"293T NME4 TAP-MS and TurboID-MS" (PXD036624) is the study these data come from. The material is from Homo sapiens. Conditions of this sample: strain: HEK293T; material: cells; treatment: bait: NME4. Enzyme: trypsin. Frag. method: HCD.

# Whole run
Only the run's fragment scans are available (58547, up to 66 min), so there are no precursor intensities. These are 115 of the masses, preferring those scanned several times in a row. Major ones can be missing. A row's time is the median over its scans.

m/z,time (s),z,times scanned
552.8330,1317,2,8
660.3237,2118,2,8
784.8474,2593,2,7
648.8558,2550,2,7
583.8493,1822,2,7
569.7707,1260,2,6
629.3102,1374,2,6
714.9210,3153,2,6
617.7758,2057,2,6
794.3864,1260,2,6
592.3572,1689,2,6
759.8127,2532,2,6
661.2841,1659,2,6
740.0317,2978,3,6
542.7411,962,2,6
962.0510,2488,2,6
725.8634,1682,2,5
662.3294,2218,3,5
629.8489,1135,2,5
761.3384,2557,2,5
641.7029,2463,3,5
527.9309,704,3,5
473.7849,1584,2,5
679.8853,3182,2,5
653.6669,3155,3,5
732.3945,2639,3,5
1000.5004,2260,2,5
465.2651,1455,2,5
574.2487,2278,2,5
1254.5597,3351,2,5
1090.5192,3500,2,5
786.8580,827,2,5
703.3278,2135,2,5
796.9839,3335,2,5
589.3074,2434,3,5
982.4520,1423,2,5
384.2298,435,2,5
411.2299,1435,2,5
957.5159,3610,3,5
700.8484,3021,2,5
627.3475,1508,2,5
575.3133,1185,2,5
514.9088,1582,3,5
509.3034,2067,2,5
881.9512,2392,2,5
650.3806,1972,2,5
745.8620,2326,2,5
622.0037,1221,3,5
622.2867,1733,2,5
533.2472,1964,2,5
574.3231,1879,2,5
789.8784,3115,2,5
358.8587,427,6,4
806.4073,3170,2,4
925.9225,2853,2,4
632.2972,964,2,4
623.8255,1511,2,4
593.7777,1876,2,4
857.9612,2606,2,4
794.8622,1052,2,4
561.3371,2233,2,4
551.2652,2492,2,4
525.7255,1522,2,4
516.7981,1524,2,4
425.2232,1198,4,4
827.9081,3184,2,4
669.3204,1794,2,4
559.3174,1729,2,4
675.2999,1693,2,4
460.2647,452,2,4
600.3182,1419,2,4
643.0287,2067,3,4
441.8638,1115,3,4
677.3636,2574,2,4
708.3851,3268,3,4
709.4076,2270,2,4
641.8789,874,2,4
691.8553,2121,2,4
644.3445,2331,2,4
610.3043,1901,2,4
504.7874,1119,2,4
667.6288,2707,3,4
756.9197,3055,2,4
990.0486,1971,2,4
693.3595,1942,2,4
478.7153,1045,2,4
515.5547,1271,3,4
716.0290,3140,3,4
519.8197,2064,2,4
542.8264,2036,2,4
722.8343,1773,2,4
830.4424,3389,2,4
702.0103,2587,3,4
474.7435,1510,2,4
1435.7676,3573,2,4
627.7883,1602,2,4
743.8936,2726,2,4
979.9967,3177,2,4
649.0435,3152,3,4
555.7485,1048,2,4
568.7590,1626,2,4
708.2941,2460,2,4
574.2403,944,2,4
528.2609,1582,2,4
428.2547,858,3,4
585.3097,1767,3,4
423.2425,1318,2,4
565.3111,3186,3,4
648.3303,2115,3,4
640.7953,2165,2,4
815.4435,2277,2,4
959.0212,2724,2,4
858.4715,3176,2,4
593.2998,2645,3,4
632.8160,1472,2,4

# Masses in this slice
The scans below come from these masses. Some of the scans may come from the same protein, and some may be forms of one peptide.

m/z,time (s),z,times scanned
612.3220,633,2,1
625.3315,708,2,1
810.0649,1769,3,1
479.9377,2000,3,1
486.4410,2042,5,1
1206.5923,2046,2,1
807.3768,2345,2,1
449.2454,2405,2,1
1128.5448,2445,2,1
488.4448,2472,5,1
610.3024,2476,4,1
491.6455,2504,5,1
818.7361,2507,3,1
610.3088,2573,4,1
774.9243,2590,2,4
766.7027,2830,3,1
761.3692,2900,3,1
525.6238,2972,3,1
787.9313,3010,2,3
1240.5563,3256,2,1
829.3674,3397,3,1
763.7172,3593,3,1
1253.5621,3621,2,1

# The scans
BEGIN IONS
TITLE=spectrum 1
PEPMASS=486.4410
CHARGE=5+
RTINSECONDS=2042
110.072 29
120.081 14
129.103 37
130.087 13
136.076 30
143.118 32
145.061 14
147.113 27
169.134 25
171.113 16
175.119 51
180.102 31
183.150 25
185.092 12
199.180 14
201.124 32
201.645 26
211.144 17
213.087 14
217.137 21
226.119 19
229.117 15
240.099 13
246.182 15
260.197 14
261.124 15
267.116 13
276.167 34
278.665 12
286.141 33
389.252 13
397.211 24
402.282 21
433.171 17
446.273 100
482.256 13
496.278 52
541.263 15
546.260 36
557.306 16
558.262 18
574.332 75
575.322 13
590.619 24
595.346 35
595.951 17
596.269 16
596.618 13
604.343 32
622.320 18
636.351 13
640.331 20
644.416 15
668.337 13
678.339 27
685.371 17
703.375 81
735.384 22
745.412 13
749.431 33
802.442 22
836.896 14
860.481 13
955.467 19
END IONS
Labelled peaks: y1 +R = 175.119; y3 +VK = 402.282; y3^2 = 201.645; y5 +SD = 604.343; y6 +M = 735.384; y8 +GY = 955.467; y15^2 = 836.896; y15^3 = 558.262; y16^3 +P = 590.619; b2 +IM(+15.99) = 261.124; b5 +GLD = 546.260; b6-CH4SO = 595.346; int GLD = 286.141; imm. H = 110.072; imm. Y = 136.076
Top candidate: IM(+15.99)GLDLPDGGHLTHGYMSDVKR
Assignment confidence: probable
Protein: Serine hydroxymethyltransferase, mitochondrial (SHMT2, P34897)

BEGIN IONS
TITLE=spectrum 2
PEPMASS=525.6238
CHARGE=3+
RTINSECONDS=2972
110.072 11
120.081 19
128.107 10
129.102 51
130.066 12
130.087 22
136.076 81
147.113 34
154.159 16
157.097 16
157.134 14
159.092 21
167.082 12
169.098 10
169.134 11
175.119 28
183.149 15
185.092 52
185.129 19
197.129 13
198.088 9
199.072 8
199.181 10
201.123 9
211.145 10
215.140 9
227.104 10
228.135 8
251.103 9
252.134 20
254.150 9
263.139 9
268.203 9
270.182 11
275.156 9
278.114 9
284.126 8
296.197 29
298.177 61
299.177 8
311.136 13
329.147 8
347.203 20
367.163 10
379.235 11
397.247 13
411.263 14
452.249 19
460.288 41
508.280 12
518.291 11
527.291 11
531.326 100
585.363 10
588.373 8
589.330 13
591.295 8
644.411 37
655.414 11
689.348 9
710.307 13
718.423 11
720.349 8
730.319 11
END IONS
Labelled peaks: y1 +R = 175.119; y3 +TA = 347.203; y4 +L = 460.288; y5 +A = 531.326; y6 +L = 644.411; b2 +(+26.02)-TG = 185.092; b3 +L = 298.177; b4 +I = 411.263; b6 +DY = 689.348; b2-H2O = 167.082; b5-H2O = 508.280; a2 = 157.097; a3 = 270.182; int LA-CO = 157.134; int LA = 185.129; int LT-H2O = 197.129; int LT = 215.140; int YN = 278.114; imm. Y = 136.076
Top candidate: (+26.02)-TGLIDYNQLALTAR
Assignment confidence: probable
Protein: Serine hydroxymethyltransferase, mitochondrial (SHMT2, P34897)

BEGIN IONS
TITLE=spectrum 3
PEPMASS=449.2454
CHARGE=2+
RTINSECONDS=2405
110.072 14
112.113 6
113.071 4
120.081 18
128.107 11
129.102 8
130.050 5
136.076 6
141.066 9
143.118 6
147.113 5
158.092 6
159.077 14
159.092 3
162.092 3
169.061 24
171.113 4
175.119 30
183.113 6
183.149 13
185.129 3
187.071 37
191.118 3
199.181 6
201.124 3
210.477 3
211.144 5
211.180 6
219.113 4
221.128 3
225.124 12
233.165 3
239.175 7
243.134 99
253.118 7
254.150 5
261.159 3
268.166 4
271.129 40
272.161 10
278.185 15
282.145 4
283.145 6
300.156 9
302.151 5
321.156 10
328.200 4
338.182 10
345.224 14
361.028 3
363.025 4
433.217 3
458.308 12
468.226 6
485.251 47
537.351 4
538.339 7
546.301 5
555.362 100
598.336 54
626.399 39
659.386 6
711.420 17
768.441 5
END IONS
Labelled peaks: y1 +R = 175.119; y2 +Y = 338.182; y3 +F = 485.251; y4 +I = 598.336; y5 +L = 711.420; y6 +G = 768.441; b1 +(+42.01)-S = 130.050; b2 +G = 187.071; b3 +L = 300.156; y1-NH3 = 158.092; y2-NH3 = 321.156; y3-NH3 = 468.226; b2-H2O = 169.061; b3-H2O = 282.145; a2 = 159.077; a3 = 272.161; imm. F = 120.081; imm. Y = 136.076
Top candidate: (+42.01)-SGLIFYR
Assignment confidence: probable
Protein: Serine hydroxymethyltransferase, mitochondrial (SHMT2, P34897)

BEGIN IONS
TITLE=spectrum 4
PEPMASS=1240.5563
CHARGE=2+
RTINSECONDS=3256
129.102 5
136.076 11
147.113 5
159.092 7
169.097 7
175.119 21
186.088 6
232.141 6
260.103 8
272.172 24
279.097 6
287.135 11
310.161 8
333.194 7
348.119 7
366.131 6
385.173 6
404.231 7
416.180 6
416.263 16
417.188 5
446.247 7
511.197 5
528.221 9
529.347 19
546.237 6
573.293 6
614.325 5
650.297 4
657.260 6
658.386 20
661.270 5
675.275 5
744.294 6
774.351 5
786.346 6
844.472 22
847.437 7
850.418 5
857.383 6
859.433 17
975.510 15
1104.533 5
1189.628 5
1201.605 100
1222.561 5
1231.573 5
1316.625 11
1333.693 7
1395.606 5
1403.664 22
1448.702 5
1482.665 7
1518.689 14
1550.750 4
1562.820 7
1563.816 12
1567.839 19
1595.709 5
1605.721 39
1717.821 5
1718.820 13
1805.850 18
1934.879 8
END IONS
Labelled peaks: y1 +R = 175.119; y3 +LQ = 416.263; y4 +L = 529.347; y5 +E = 658.386; y6 +W = 844.472; y7 +M = 975.510; y9 +PE = 1201.605; y10 +D = 1316.625; y11 +S = 1403.664; y12 +D = 1518.689; y13 +S = 1605.721; y14 +L = 1718.820; y15 +S = 1805.850; y16 +E = 1934.879; b2 +GW(+15.99) = 260.103; b5 +TGQ = 546.237; b6 +E = 675.275; b5-H2O = 528.221; b6-H2O = 657.260; b7-H2O = 744.294; b8-H2O = 857.383; int GQ = 186.088; int TGQ = 287.135; int TGQE = 416.180; int PEMWEL = 786.346; imm. W = 159.092
Top candidate: GW(+15.99)TGQESLSDSDPEMWELLQR
Assignment confidence: likely
Protein: Serine hydroxymethyltransferase, mitochondrial (SHMT2, P34897), if the peptide is right

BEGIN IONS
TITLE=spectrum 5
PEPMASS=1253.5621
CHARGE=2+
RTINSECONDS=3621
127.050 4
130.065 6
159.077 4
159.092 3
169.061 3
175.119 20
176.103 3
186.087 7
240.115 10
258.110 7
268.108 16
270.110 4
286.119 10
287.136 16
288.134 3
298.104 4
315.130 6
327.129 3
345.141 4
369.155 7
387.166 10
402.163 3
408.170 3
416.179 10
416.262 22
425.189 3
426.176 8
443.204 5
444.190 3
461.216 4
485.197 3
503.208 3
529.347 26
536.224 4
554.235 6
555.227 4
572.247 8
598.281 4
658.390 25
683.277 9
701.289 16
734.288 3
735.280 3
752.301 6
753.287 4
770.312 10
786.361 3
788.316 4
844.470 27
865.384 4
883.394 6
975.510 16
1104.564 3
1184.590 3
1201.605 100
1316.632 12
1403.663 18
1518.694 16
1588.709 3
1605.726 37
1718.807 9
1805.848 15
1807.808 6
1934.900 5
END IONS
Labelled peaks: y1 +R = 175.119; y3 +LQ = 416.262; y4 +L = 529.347; y5 +E = 658.390; y6 +W = 844.470; y7 +M = 975.510; y9 +PE = 1201.605; y10 +D = 1316.632; y11 +S = 1403.663; y12 +D = 1518.694; y13 +S = 1605.726; y14 +L = 1718.807; y15 +S = 1805.848; y16 +E = 1934.900; b2 +(+42.01)-GW = 286.119; b3 +T = 387.166; b4 +G = 444.190; b5 +Q = 572.247; b6 +E = 701.289; b7 +S = 788.316; y13-NH3 = 1588.709; b2-H2O = 268.108; b3-H2O = 369.155; b4-H2O = 426.176; b5-H2O = 554.235; b6-H2O = 683.277; b7-H2O = 770.312; b8-H2O = 883.394; int TG = 159.077; int GQ = 186.087; int QE = 258.110; int TGQ = 287.136; int WT = 288.134; int GQE = 315.130; int QES-H2O = 327.129; int QES = 345.141; int GQES = 402.163; int TGQE = 416.179; imm. W = 159.092
Top candidate: (+42.01)-GWTGQESLSDSDPEMWELLQR
Assignment confidence: likely
Protein: Serine hydroxymethyltransferase, mitochondrial (SHMT2, P34897), if the peptide is right

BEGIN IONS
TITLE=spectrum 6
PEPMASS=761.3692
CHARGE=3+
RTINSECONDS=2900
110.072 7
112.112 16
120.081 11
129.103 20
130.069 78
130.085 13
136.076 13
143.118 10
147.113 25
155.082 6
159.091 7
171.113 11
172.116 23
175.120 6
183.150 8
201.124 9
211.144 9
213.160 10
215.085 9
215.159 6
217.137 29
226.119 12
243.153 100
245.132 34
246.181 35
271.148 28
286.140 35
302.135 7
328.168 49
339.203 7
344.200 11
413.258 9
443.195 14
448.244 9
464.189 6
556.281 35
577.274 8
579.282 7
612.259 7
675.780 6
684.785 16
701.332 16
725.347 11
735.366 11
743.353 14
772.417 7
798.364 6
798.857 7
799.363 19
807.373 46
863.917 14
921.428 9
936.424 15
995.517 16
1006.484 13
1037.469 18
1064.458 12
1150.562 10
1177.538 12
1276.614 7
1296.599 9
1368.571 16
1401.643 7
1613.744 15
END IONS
Labelled peaks: y1 +K = 147.113; y2 +V = 246.181; y4 +SD = 448.244; y5 +M = 579.282; y7 +GY = 799.363; y8 +H = 936.424; y9 +T = 1037.469; y10 +L = 1150.562; y13 +GGH = 1401.643; y13^2 = 701.332; y15 +PD = 1613.744; y15^2 = 807.373; y16^2 +L = 863.917; y17^2 +D = 921.428; y19^2 +GL = 1006.484; b2 +(+26.02)-IM = 271.148; b3 +G = 328.168; b5 +LD = 556.281; y1-H2O = 129.103; y1-NH3 = 130.085; y15-H2O^2 = 798.364; y15-NH3^2 = 798.857; a1 = 112.112; a2 = 243.153; int GL-CO = 143.118; int GL = 171.113; int LP-CO = 183.150; int LP = 211.144; int GLD = 286.140; int SDV = 302.135; int PDGGH = 464.189; int PDGGHL = 577.274; imm. H = 110.072; imm. Y = 136.076
Top candidate: (+26.02)-IMGLDLPDGGHLTHGYMSDVK
Assignment confidence: probable
Protein: Serine hydroxymethyltransferase, mitochondrial (SHMT2, P34897)

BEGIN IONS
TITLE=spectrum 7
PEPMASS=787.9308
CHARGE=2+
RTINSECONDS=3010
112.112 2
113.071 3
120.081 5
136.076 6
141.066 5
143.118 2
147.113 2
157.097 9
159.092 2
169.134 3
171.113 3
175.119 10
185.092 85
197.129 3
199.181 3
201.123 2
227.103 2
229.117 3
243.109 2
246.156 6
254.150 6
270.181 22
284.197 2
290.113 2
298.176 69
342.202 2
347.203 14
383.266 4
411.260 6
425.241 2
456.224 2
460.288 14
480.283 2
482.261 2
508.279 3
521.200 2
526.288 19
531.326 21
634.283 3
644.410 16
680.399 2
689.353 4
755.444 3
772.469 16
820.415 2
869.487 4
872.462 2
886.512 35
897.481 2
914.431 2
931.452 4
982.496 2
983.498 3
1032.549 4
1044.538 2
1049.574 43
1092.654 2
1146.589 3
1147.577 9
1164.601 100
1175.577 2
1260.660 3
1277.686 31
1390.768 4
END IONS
Same neutral mass as scan 2, in a different charge state. Shared peaks include scan 2's b3, b4, b6, y1, y3, y4, y5 and y6.
Labelled peaks: y1 +R = 175.119; y2 +A = 246.156; y3 +T = 347.203; y4 +L = 460.288; y5 +A = 531.326; y6 +L = 644.410; y7 +Q = 772.469; y8 +N = 886.512; y9 +Y = 1049.574; y10 +D = 1164.601; y11 +I = 1277.686; y12 +L = 1390.768; b2 +(+26.02)-TG = 185.092; b3 +L = 298.176; b4 +I = 411.260; b5 +D = 526.288; b6 +Y = 689.353; b8 +NQ = 931.452; b9 +L = 1044.538; y7-NH3 = 755.444; y8-NH3 = 869.487; y9-NH3 = 1032.549; y10-H2O = 1146.589; y10-NH3 = 1147.577; y11-NH3 = 1260.660; b5-H2O = 508.279; b8-NH3 = 914.431; a2 = 157.097; a3 = 270.181; a4 = 383.266; int GL-CO = 143.118; int GL = 171.113; int ID-CO = 201.123; int ID = 229.117; int NQ = 243.109; int GLI = 284.197; int LID = 342.202; int DYNQ = 521.200; imm. Y = 136.076
Top candidate: (+26.02)-TGLIDYNQLALTAR
Assignment confidence: likely
Protein: Serine hydroxymethyltransferase, mitochondrial (SHMT2, P34897), if the peptide is right

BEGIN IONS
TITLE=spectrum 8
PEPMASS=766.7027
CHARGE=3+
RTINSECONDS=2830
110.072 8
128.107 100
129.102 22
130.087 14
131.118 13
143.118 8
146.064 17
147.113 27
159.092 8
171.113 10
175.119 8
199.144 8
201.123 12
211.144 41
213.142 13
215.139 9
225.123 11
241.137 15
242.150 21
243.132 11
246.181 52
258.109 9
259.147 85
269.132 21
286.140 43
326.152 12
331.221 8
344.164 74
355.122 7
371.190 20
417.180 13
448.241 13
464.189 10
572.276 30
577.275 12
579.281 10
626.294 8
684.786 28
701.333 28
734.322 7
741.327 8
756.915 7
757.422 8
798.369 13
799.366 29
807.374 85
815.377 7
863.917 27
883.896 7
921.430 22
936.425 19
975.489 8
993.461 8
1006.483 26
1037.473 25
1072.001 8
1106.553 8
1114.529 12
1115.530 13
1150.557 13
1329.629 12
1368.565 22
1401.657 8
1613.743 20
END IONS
Compared with scan 6, the neutral mass is about 16.00 Da heavier. The peaks in common include that scan's y10, y13, y13^2, y15, y15^2, y16^2, y17^2 and y19^2. Moved by the same mass: scan 6's b3 to 344.164, b5 to 572.276.
Labelled peaks: y1 +K = 147.113; y2 +V = 246.181; y4 +SD = 448.241; y5 +M = 579.281; y7 +GY = 799.366; y8 +H = 936.425; y9 +T = 1037.473; y10 +L = 1150.557; y13 +GGH = 1401.657; y13^2 = 701.333; y15 +PD = 1613.743; y15^2 = 807.374; y16^2 +L = 863.917; y17^2 +D = 921.430; y19^2 +GL = 1006.483; b3 +(+26.02)-IM(+15.99)G = 344.164; b5 +LD = 572.276; y1-H2O = 129.102; y1-NH3 = 130.087; y15-H2O^2 = 798.369; b2-H2O = 269.132; b3-H2O = 326.152; a2 = 259.147; int GL-CO = 143.118; int GL = 171.113; int LP = 211.144; int LT = 215.139; int GLD = 286.140; int PDGGH = 464.189; int PDGGHL = 577.275; imm. H = 110.072
Top candidate: (+26.02)-IM(+15.99)GLDLPDGGHLTHGYMSDVK
Assignment confidence: probable
Protein: Serine hydroxymethyltransferase, mitochondrial (SHMT2, P34897)

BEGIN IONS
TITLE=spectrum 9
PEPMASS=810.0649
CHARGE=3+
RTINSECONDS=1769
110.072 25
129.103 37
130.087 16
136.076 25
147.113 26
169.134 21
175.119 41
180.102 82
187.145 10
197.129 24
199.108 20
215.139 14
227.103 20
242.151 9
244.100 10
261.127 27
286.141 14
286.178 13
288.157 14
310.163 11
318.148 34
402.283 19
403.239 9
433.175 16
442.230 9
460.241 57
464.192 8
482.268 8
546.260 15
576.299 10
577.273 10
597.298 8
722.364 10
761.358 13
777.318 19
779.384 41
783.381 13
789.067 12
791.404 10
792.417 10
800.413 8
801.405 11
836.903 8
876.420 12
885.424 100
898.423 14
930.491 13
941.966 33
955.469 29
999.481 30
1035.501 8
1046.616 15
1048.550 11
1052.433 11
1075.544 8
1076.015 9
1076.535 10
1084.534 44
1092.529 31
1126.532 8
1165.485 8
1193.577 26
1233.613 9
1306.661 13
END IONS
The same neutral mass as scan 1, in a different charge state, but 5 min earlier. The peaks in common include scan 1's b2, b5, y1, y3, y8 and y15^2.
Labelled peaks: y1 +R = 175.119; y3 +VK = 402.283; y8 = 955.469; y9 +H = 1092.529; y10 +T = 1193.577; y10^2 = 597.298; y11 +L = 1306.661; y12^2 +H = 722.364; y14^2 +GG = 779.384; y15^2 +D = 836.903; y16^2 +P = 885.424; y17^2 +L = 941.966; y18^2 +D = 999.481; y20^2 +GL = 1084.534; b2 +IM(+15.99) = 261.127; b3 +G = 318.148; b5 +LD = 546.260; y16-H2O^2 = 876.420; y20-NH3^2 = 1076.015; b2-CH4SO = 197.129; int LT-CO = 187.145; int LT = 215.139; int GLD = 286.141; int M(+15.99)GLD = 433.175; int PDGGH = 464.192; int PDGGHL = 577.273; imm. H = 110.072; imm. Y = 136.076
Top candidate: IM(+15.99)GLDLPDGGHLTHGYMSDVKR
Assignment confidence: confident
Protein: Serine hydroxymethyltransferase, mitochondrial (SHMT2, P34897)

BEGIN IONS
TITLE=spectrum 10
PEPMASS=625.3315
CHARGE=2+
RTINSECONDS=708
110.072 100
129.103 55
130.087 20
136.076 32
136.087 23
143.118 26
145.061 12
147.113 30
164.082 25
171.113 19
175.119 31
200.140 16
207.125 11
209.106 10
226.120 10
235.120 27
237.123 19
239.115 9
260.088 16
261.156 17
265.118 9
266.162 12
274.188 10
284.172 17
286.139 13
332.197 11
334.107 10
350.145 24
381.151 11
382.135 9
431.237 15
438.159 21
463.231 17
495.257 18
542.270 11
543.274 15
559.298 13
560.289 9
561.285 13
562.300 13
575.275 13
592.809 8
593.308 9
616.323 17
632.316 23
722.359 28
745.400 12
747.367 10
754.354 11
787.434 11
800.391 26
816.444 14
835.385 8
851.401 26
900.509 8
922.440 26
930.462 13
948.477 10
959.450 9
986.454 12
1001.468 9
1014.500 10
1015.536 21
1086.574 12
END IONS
Labelled peaks: y1 +K = 147.113; y2 +H = 284.172; y7 = 787.434; y8 +I = 900.509; y9 +D = 1015.536; y10 +A = 1086.574; b1 +(+26.02)-H = 164.082; b2 +A = 235.120; b3 +D = 350.145; b4 +I = 463.231; b5 +V = 562.300; y1-H2O = 129.103; y1-NH3 = 130.087; y2-H2O = 266.162; b9-H2O = 948.477; b10-H2O^2 = 543.274; a1 = 136.087; a2 = 207.125; precursor-H2O^2 = 616.323; imm. H = 110.072
Top candidate: (+26.02)-HADIVTTTTHK
Assignment confidence: probable
Protein: Serine hydroxymethyltransferase, mitochondrial (SHMT2, P34897)

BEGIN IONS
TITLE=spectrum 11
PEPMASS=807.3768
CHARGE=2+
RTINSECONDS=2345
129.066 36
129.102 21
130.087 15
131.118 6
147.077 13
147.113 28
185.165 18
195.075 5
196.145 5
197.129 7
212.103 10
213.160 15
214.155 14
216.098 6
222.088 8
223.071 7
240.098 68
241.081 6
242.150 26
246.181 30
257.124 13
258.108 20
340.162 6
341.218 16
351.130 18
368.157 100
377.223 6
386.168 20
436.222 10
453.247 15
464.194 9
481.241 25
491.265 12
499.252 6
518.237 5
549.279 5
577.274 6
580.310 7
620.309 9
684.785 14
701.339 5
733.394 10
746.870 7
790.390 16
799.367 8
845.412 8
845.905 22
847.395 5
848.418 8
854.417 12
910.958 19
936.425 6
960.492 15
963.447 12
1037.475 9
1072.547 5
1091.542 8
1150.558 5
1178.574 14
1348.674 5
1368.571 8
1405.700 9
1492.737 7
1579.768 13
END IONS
Against scan 6, the neutral mass is about 668.35 Da lighter. The peaks in common include scan 6's y1, y2, y7, y8, y9, y10 and y13^2.
Labelled peaks: y1 +K = 147.113; y2 +V = 246.181; y7 = 799.367; y8 +H = 936.425; y9 +T = 1037.475; y10 +L = 1150.558; y13^2 +GGH = 701.339; b5 = 464.194; b6 +L = 577.274; b10^2 = 518.237; b13 +MSD = 1368.571; b13^2 = 684.785; y1-H2O = 129.102; y1-NH3 = 130.087; b2-H2O = 195.075; a6 = 549.279
Top candidate: PDGGHLTHGYMSDVK
Assignment confidence: confident
Protein: Serine hydroxymethyltransferase, mitochondrial (SHMT2, P34897)

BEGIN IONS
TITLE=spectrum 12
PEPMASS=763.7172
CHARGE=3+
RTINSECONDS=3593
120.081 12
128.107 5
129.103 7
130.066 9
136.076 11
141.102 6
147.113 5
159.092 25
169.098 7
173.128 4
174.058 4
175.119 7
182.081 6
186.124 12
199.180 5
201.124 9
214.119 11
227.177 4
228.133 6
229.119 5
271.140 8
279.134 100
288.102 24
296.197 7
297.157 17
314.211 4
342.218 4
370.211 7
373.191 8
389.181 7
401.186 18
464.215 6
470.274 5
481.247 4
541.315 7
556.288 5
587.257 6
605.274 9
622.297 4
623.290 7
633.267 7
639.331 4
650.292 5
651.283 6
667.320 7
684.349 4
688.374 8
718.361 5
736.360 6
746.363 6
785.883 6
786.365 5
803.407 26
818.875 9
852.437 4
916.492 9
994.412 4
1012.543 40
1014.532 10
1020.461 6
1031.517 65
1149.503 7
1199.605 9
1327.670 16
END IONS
Labelled peaks: y1 +Y = 182.081; y2 +P = 279.134; b4 = 470.274; b5 +A = 541.315; b6 +F = 688.374; b7 +D = 803.407; b8 +L = 916.492; b9 +D = 1031.517; b11 +PA = 1199.605; b12 +Q = 1327.670; b14^2 +WG = 785.883; y3-H2O = 389.181; int PA-CO = 141.102; int PA = 169.098; int VN-CO = 186.124; int DL-CO = 201.124; int VN = 214.119; int VQ = 228.133; int DL = 229.119; int GVN = 271.140; int PAQ = 297.157; int GVNV = 370.211; imm. F = 120.081; imm. Y = 136.076; imm. W = 159.092
Top candidate: RALEAFDLDPAQWGVNVQPY
Assignment confidence: confident
Protein: Serine hydroxymethyltransferase, mitochondrial (SHMT2, P34897)

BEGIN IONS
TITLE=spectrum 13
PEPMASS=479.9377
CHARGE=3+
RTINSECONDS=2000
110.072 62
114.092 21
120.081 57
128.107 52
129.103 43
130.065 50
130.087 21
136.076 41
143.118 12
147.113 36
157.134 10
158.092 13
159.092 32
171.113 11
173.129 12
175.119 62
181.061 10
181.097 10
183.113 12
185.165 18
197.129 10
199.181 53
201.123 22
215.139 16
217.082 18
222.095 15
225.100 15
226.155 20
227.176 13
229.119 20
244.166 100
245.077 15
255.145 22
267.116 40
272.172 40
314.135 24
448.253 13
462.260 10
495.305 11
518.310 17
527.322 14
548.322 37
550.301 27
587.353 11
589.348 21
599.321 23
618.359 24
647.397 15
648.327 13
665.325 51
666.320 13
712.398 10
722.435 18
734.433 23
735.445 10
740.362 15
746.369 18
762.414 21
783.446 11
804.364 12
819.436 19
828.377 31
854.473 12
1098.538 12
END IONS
Labelled peaks: y1 +K = 147.113; y4 +LSD = 462.260; y5 +H = 599.321; y6 +L = 712.398; y7 +A = 783.446; y8 +A = 854.473; y10 +DE = 1098.538; b2 +II = 227.176; y1-H2O = 129.103; y1-NH3 = 130.087; a2 = 199.181; imm. H = 110.072
Top candidate: IILDEAALHLSDK
Assignment confidence: confident
Protein: Autophagy-related protein 2 homolog B (ATG2B, Q96BY7)

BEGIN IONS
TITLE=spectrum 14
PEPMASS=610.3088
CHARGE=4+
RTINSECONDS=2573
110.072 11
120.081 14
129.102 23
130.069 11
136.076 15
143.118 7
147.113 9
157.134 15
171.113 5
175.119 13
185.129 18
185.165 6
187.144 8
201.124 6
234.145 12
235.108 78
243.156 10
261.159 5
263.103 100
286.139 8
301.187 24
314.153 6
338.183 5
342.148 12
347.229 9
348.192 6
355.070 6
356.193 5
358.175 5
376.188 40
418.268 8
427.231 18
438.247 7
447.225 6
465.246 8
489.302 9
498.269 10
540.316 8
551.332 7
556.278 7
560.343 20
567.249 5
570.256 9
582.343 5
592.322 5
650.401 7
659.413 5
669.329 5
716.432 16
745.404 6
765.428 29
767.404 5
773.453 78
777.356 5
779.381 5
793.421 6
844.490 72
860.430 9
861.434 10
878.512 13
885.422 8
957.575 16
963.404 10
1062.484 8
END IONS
Labelled peaks: y1 +R = 175.119; y14^2 = 779.381; y16^2 +PD = 885.422; b5 = 556.278; a2 = 243.156; imm. H = 110.072; imm. Y = 136.076
Top candidate: (+26.02)-IMGLDLPDGGHLTHGYMSDVKR
Assignment confidence: unlikely
Other possibilities: MPKFSMPSLKGEGPEFDVNLSK (unlikely)
Protein: Serine hydroxymethyltransferase, mitochondrial (SHMT2, P34897), if the peptide is right

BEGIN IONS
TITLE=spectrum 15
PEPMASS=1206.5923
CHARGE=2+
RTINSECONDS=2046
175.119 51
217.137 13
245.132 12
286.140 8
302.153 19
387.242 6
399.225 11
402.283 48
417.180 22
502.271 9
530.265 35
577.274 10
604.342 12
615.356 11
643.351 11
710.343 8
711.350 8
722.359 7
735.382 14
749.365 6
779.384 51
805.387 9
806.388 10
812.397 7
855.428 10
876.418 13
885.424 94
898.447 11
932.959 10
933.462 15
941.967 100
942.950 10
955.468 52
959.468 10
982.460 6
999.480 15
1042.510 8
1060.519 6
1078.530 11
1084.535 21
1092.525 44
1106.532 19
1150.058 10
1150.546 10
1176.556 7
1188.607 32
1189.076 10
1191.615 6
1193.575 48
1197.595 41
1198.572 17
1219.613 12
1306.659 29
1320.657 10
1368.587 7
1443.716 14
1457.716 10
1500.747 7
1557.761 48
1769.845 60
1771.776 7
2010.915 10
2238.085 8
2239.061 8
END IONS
Against scan 1, this peptide measures about 16.00 Da lighter. Shared peaks include scan 1's y1, y3, y5, y6 and y8. Moved by the same mass: that scan's b2 to 245.132, b5 to 530.265.
Labelled peaks: y1 +R = 175.119; y3 +VK = 402.283; y5 +SD = 604.342; y6 +M = 735.382; y7 +Y = 898.447; y8 +G = 955.468; y9 +H = 1092.525; y10 +T = 1193.575; y11 +L = 1306.659; y12 +H = 1443.716; y12^2 = 722.359; y13 +G = 1500.747; y14 +G = 1557.761; y14^2 = 779.384; y16 +PD = 1769.845; y16^2 = 885.424; y17^2 +L = 941.967; y18^2 +D = 999.480; y20^2 +GL = 1084.535; y21^2 +M = 1150.058; b2 +IM = 245.132; b3 +G = 302.153; b5 +LD = 530.265; b6 +L = 643.351; b8 +PD = 855.428; b11 +GGH = 1106.532; b12 +L = 1219.613; b13 +T = 1320.657; b14 +H = 1457.716; b19 = 2010.915; b21 +VK = 2238.085; y10-NH3 = 1176.556; y16-H2O^2 = 876.418; y17-H2O^2 = 932.959; a2 = 217.137; a5 = 502.271; a6 = 615.356; a11 = 1078.530; a12 = 1191.615; precursor-H2O^2 = 1197.595; int GLD = 286.140; int GLDL = 399.225; int MGLD = 417.180; int PDGGHL = 577.274; y17-H2O^2 13C = 933.462
Top candidate: IMGLDLPDGGHLTHGYMSDVKR
Assignment confidence: confident
Protein: Serine hydroxymethyltransferase, mitochondrial (SHMT2, P34897)

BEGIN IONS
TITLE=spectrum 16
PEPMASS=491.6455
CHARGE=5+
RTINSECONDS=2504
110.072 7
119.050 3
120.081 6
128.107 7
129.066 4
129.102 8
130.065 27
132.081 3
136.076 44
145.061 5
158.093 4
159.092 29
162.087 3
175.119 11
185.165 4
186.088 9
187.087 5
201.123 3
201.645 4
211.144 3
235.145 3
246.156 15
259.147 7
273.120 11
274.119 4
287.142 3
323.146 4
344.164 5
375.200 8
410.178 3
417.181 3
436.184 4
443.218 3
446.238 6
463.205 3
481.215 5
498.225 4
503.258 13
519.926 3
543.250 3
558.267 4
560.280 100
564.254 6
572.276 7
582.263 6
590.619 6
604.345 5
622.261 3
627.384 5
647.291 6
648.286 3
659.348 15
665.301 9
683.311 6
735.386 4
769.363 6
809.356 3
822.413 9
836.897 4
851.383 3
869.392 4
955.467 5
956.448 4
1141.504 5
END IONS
Against scan 9, this peptide measures about 26.02 Da heavier. The peaks in common include that scan's y1, y8 and y15^2. Shifted by that mass: scan 9's b2 to 287.142, b3 to 344.164, b5 to 572.276.
Labelled peaks: y1 +R = 175.119; y3^2 +VK = 201.645; y5 +SD = 604.345; y6 +M = 735.386; y8 +GY = 955.467; y14^3 = 519.926; y15^2 +D = 836.897; y15^3 = 558.267; y16^3 +P = 590.619; b2 +(+26.02)-IM(+15.99) = 287.142; b3 +G = 344.164; b5 +LD = 572.276; y1-NH3 = 158.093; a2 = 259.147; imm. H = 110.072; imm. Y = 136.076
Top candidate: (+26.02)-IM(+15.99)GLDLPDGGHLTHGYMSDVKR
Assignment confidence: probable
Protein: Serine hydroxymethyltransferase, mitochondrial (SHMT2, P34897)

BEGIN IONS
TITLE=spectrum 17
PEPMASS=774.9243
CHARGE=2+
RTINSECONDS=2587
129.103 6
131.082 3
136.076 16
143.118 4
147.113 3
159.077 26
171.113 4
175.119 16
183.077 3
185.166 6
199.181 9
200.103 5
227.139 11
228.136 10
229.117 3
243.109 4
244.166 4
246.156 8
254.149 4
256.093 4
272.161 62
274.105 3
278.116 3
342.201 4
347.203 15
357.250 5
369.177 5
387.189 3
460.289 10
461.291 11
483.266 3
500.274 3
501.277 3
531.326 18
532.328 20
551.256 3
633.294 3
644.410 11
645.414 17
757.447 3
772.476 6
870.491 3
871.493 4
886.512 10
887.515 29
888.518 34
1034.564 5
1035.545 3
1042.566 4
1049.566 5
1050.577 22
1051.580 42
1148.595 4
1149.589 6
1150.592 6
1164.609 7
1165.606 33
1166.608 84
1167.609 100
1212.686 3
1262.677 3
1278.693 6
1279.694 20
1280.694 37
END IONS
Compared with scan 2, this peptide measures about 26.02 Da lighter. The peaks in common include scan 2's y1, y3, y4, y5 and y6. Moved by the same mass: scan 2's b2 to 159.077, b3 to 272.161.
Labelled peaks: y1 +R = 175.119; y2 +A = 246.156; y3 +T = 347.203; y4 +L = 460.289; y5 +A = 531.326; y6 +L = 644.410; y7 +Q = 772.476; y8 +N = 886.512; y9 +Y = 1049.566; y10 +D = 1164.609; b2 +TG = 159.077; b3 +L = 272.161; b5 +ID = 500.274; b3-H2O = 254.149; a2 = 131.082; a3 = 244.166; int LID = 342.201; imm. Y = 136.076
Top candidate: TGLIDYNQLALTAR
Assignment confidence: confident
Protein: Serine hydroxymethyltransferase, mitochondrial (SHMT2, P34897)

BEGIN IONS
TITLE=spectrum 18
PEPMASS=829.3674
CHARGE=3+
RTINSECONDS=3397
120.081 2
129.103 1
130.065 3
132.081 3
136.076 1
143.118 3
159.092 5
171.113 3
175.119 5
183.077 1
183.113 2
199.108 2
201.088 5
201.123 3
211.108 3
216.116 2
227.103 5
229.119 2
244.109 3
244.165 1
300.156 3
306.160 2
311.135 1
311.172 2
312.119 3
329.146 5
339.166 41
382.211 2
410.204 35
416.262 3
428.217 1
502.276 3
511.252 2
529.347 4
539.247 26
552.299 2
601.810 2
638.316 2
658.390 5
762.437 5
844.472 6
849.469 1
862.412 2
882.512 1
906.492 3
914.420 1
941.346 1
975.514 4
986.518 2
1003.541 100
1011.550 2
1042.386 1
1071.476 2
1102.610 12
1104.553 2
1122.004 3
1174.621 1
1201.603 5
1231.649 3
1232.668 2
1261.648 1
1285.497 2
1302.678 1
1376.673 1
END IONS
Labelled peaks: y1 +R = 175.119; y3 +LQ = 416.262; y4 +L = 529.347; y5 +E = 658.390; y6 +W = 844.472; y7 +M = 975.514; y8 +E = 1104.553; y9 +P = 1201.603; y15^2 = 914.420; y18^2 +GQE = 1071.476; y19^2 +T = 1122.004; b2 +GW = 244.109; b12 = 1285.497; a2 = 216.116; imm. W = 159.092
Top candidate: GWTGQESLSDSDPEMWELLQR with a sodium ion in place of a proton (+21.982 Da); the site is not settled
Assignment confidence: possible
Protein: Serine hydroxymethyltransferase, mitochondrial (SHMT2, P34897), if the peptide is right

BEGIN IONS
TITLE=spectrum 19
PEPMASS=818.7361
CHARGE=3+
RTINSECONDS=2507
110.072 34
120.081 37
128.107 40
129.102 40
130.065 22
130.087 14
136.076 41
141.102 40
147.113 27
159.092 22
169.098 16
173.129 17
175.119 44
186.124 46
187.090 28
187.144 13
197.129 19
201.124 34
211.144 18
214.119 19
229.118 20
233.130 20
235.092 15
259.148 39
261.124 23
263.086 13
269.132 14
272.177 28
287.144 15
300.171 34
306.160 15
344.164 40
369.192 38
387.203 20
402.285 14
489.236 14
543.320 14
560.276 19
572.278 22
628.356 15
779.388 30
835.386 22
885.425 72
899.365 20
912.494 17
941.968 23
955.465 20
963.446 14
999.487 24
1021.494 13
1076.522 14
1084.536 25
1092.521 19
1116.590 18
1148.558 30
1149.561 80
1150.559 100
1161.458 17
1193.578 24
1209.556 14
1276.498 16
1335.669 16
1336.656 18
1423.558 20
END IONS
Against scan 15, the neutral mass is about 42.02 Da heavier. The peaks in common include that scan's y8, y9, y10, y14^2, y16^2, y17^2, y18^2 and y20^2. Shifted by that mass: that scan's b2 to 287.144, b3 to 344.164, b5 to 572.278, b11 to 1148.558.
Labelled peaks: y1 +R = 175.119; y3 +VK = 402.285; y8 = 955.465; y9 +H = 1092.521; y10 +T = 1193.578; y14^2 = 779.388; y16^2 +PD = 885.425; y17^2 +L = 941.968; y18^2 +D = 999.487; y20^2 +GL = 1084.536; b2 +(+42.01)-IM = 287.144; b3 +G = 344.164; b5 +LD = 572.278; b11 = 1148.558; b2-H2O = 269.132; a1 = 128.107; a2 = 259.148; imm. H = 110.072; imm. Y = 136.076
Top candidate: (+42.01)-IMGLDLPDGGHLTHGYMSDVKR
Assignment confidence: probable
Protein: Serine hydroxymethyltransferase, mitochondrial (SHMT2, P34897)

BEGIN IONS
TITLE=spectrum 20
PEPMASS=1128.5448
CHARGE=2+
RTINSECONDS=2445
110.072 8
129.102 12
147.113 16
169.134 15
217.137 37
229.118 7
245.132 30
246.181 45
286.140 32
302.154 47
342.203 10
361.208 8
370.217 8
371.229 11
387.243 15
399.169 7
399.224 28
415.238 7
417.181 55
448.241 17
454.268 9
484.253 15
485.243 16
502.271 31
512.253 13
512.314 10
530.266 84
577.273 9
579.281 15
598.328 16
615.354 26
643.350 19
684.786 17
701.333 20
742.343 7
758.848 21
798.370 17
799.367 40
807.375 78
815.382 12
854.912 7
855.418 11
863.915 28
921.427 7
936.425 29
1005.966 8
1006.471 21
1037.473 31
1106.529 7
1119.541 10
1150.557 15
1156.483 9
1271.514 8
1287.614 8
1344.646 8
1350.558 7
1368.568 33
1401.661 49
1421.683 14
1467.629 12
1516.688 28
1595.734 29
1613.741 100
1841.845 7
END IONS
Compared with scan 6, the neutral mass is about 26.01 Da lighter. Shared peaks include that scan's y9, y10, y13, y13^2, y15, y15^2, y16^2 and y17^2. Moved by the same mass: that scan's b2 to 245.132, b3 to 302.154, b5 to 530.266.
Labelled peaks: y1 +K = 147.113; y2 +V = 246.181; y3 +D = 361.208; y4 +S = 448.241; y5 +M = 579.281; y6 +Y = 742.343; y7 +G = 799.367; y8 +H = 936.425; y9 +T = 1037.473; y10 +L = 1150.557; y11 +H = 1287.614; y12 +G = 1344.646; y13 +G = 1401.661; y13^2 = 701.333; y14 +D = 1516.688; y14^2 = 758.848; y15 +P = 1613.741; y15^2 = 807.375; y16^2 +L = 863.915; y17 +D = 1841.845; y17^2 = 921.427; b2 +IM = 245.132; b3 +G = 302.154; b4 +L = 415.238; b5 +D = 530.266; b6 +L = 643.350; b11 = 1106.529; b19^2 = 1005.966; y1-H2O = 129.102; y15-H2O = 1595.734; y15-H2O^2 = 798.370; y16-H2O^2 = 854.912; b5-H2O = 512.253; a2 = 217.137; a4 = 387.243; a5 = 502.271; a6 = 615.354; precursor-H2O^2 = 1119.541; int LD = 229.118; int GLD = 286.140; int LDL = 342.203; int GLDL = 399.224; int MGLD = 417.181; int PDGGHL = 577.273; imm. H = 110.072; y16-H2O^2 13C = 855.418
Top candidate: IMGLDLPDGGHLTHGYMSDVK
Assignment confidence: confident
Protein: Serine hydroxymethyltransferase, mitochondrial (SHMT2, P34897)

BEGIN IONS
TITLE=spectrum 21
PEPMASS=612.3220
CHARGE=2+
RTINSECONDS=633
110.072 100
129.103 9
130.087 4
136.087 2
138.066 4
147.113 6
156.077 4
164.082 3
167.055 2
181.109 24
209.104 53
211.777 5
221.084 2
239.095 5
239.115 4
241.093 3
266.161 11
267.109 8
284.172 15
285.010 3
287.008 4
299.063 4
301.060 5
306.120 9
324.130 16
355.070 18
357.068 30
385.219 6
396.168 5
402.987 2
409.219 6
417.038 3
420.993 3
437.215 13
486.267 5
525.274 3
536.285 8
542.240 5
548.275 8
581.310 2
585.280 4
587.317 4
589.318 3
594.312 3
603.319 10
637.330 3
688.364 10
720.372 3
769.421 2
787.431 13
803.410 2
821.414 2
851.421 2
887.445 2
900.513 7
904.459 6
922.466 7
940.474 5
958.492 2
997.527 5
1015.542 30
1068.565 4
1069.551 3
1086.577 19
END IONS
Relative to scan 10, the neutral mass is about 26.02 Da lighter. The peaks in common include that scan's y1, y2, y7, y8, y9 and y10. Shifted by that mass: that scan's b2 to 209.104, b3 to 324.130, b4 to 437.215, b5 to 536.285.
Labelled peaks: y1 +K = 147.113; y2 +H = 284.172; y3 +T = 385.219; y4 +T = 486.267; y5 +T = 587.317; y6 +T = 688.364; y7 +V = 787.431; y8 +I = 900.513; y9 +D = 1015.542; y10 +A = 1086.577; b2 +HA = 209.104; b3 +D = 324.130; b4 +I = 437.215; b5 +V = 536.285; b6 +T = 637.330; b9 +TTT = 940.474; y1-H2O = 129.103; y1-NH3 = 130.087; y2-H2O = 266.161; y7-H2O = 769.421; y9-H2O = 997.527; y10-H2O = 1068.565; y10-NH3 = 1069.551; b3-H2O = 306.120; b7-H2O = 720.372; b8-H2O = 821.414; b9-H2O = 922.466; a2 = 181.109; a4 = 409.219; precursor-H2O^2 = 603.319; int TH = 239.115; imm. H = 110.072
Top candidate: HADIVTTTTHK
Assignment confidence: confident
Protein: Serine hydroxymethyltransferase, mitochondrial (SHMT2, P34897)

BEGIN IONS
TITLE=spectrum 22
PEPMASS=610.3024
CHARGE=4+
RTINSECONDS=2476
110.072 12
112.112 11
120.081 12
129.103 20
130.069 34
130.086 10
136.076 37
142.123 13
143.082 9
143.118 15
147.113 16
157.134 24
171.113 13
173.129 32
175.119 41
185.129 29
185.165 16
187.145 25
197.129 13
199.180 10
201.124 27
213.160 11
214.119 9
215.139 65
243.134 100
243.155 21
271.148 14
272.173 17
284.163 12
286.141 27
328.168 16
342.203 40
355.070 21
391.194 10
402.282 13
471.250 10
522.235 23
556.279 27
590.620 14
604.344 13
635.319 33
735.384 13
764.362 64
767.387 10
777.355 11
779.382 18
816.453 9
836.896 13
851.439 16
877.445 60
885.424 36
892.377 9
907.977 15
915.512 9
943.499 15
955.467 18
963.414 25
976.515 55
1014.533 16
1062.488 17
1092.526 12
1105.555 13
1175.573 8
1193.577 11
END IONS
Against scan 16, the neutral mass is about 16.01 Da lighter. Recurring here: that scan's y1, y5, y6, y8, y15^2 and y16^3.
Labelled peaks: y1 +R = 175.119; y3 +VK = 402.282; y5 +SD = 604.344; y6 +M = 735.384; y8 +GY = 955.467; y9 +H = 1092.526; y10 +T = 1193.577; y14^2 = 779.382; y15^2 +D = 836.896; y16^2 +P = 885.424; y16^3 = 590.620; b2 +(+26.02)-IM = 271.148; b3 +G = 328.168; b5 +LD = 556.279; y10-H2O = 1175.573; a1 = 112.112; a2 = 243.155; int GLD = 286.141; int LDL = 342.203; imm. H = 110.072; imm. Y = 136.076
Top candidate: (+26.02)-IMGLDLPDGGHLTHGYMSDVKR
Assignment confidence: probable
Protein: Serine hydroxymethyltransferase, mitochondrial (SHMT2, P34897)

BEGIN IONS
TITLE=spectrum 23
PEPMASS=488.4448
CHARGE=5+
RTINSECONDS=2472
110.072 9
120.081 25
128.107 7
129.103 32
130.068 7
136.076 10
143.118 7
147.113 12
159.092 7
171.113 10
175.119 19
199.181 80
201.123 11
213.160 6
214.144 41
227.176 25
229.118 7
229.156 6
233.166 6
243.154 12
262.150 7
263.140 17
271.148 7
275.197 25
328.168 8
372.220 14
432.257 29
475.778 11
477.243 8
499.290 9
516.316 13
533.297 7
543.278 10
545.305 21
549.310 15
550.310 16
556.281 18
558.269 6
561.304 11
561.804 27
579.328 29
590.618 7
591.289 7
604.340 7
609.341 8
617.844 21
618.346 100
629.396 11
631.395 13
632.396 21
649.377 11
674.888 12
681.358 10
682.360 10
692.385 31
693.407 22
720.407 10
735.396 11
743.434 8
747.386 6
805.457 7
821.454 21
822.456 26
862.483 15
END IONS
Labelled peaks: y1 +R = 175.119; y5 = 604.340; y15^3 = 558.269; y16^3 +P = 590.618; b2 +(+26.02)-IM = 271.148; b3 +G = 328.168; b5 +LD = 556.281; a2 = 243.154; imm. H = 110.072; imm. Y = 136.076
Top candidate: (+26.02)-IMGLDLPDGGHLTHGYMSDVKR
Assignment confidence: possible
Protein: Serine hydroxymethyltransferase, mitochondrial (SHMT2, P34897), if the peptide is right

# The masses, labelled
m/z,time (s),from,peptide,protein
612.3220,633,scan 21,HADIVTTTTHK,SHMT2
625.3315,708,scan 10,(+26.02)-HADIVTTTTHK,SHMT2
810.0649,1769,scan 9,IM(+15.99)GLDLPDGGHLTHGYMSDVKR,SHMT2
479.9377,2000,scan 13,IILDEAALHLSDK,ATG2B
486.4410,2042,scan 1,IM(+15.99)GLDLPDGGHLTHGYMSDVKR,SHMT2
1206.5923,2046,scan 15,IMGLDLPDGGHLTHGYMSDVKR,SHMT2
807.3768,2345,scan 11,PDGGHLTHGYMSDVK,SHMT2
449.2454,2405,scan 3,(+42.01)-SGLIFYR,SHMT2
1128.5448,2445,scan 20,IMGLDLPDGGHLTHGYMSDVK,SHMT2
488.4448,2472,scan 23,(+26.02)-IMGLDLPDGGHLTHGYMSDVKR (only a guess),"SHMT2, if the peptide is right"
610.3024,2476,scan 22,(+26.02)-IMGLDLPDGGHLTHGYMSDVKR,SHMT2
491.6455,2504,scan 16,(+26.02)-IM(+15.99)GLDLPDGGHLTHGYMSDVKR,SHMT2
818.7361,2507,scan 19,(+42.01)-IMGLDLPDGGHLTHGYMSDVKR,SHMT2
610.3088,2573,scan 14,(+26.02)-IMGLDLPDGGHLTHGYMSDVKR (only a guess),"SHMT2, if the peptide is right"
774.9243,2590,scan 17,TGLIDYNQLALTAR,SHMT2
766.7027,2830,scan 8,(+26.02)-IM(+15.99)GLDLPDGGHLTHGYMSDVK,SHMT2
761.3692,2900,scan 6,(+26.02)-IMGLDLPDGGHLTHGYMSDVK,SHMT2
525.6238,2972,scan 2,(+26.02)-TGLIDYNQLALTAR,SHMT2
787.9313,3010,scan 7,(+26.02)-TGLIDYNQLALTAR (uncertain),"SHMT2, if the peptide is right"
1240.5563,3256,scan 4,GW(+15.99)TGQESLSDSDPEMWELLQR (uncertain),"SHMT2, if the peptide is right"
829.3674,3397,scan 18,"GWTGQESLSDSDPEMWELLQR, carrying a sodium ion in place of a proton (+21.982 Da) at an undetermined site (only a guess)","SHMT2, if the peptide is right"
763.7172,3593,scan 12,RALEAFDLDPAQWGVNVQPY,SHMT2
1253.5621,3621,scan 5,(+42.01)-GWTGQESLSDSDPEMWELLQR (uncertain),"SHMT2, if the peptide is right"

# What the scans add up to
- Scans 1, 2, 3, 6, 8, 9, 10, 11, 12, 15, 16, 17, 19, 20, 21 and 22: 7 peptides of Serine hydroxymethyltransferase, mitochondrial (SHMT2, P34897). These scans cover residues 122-141, 161-182, 201-214, 270-280 and 287-293 of its 504 residues. Scans 4, 5, 7, 14, 18 and 23 may belong here too.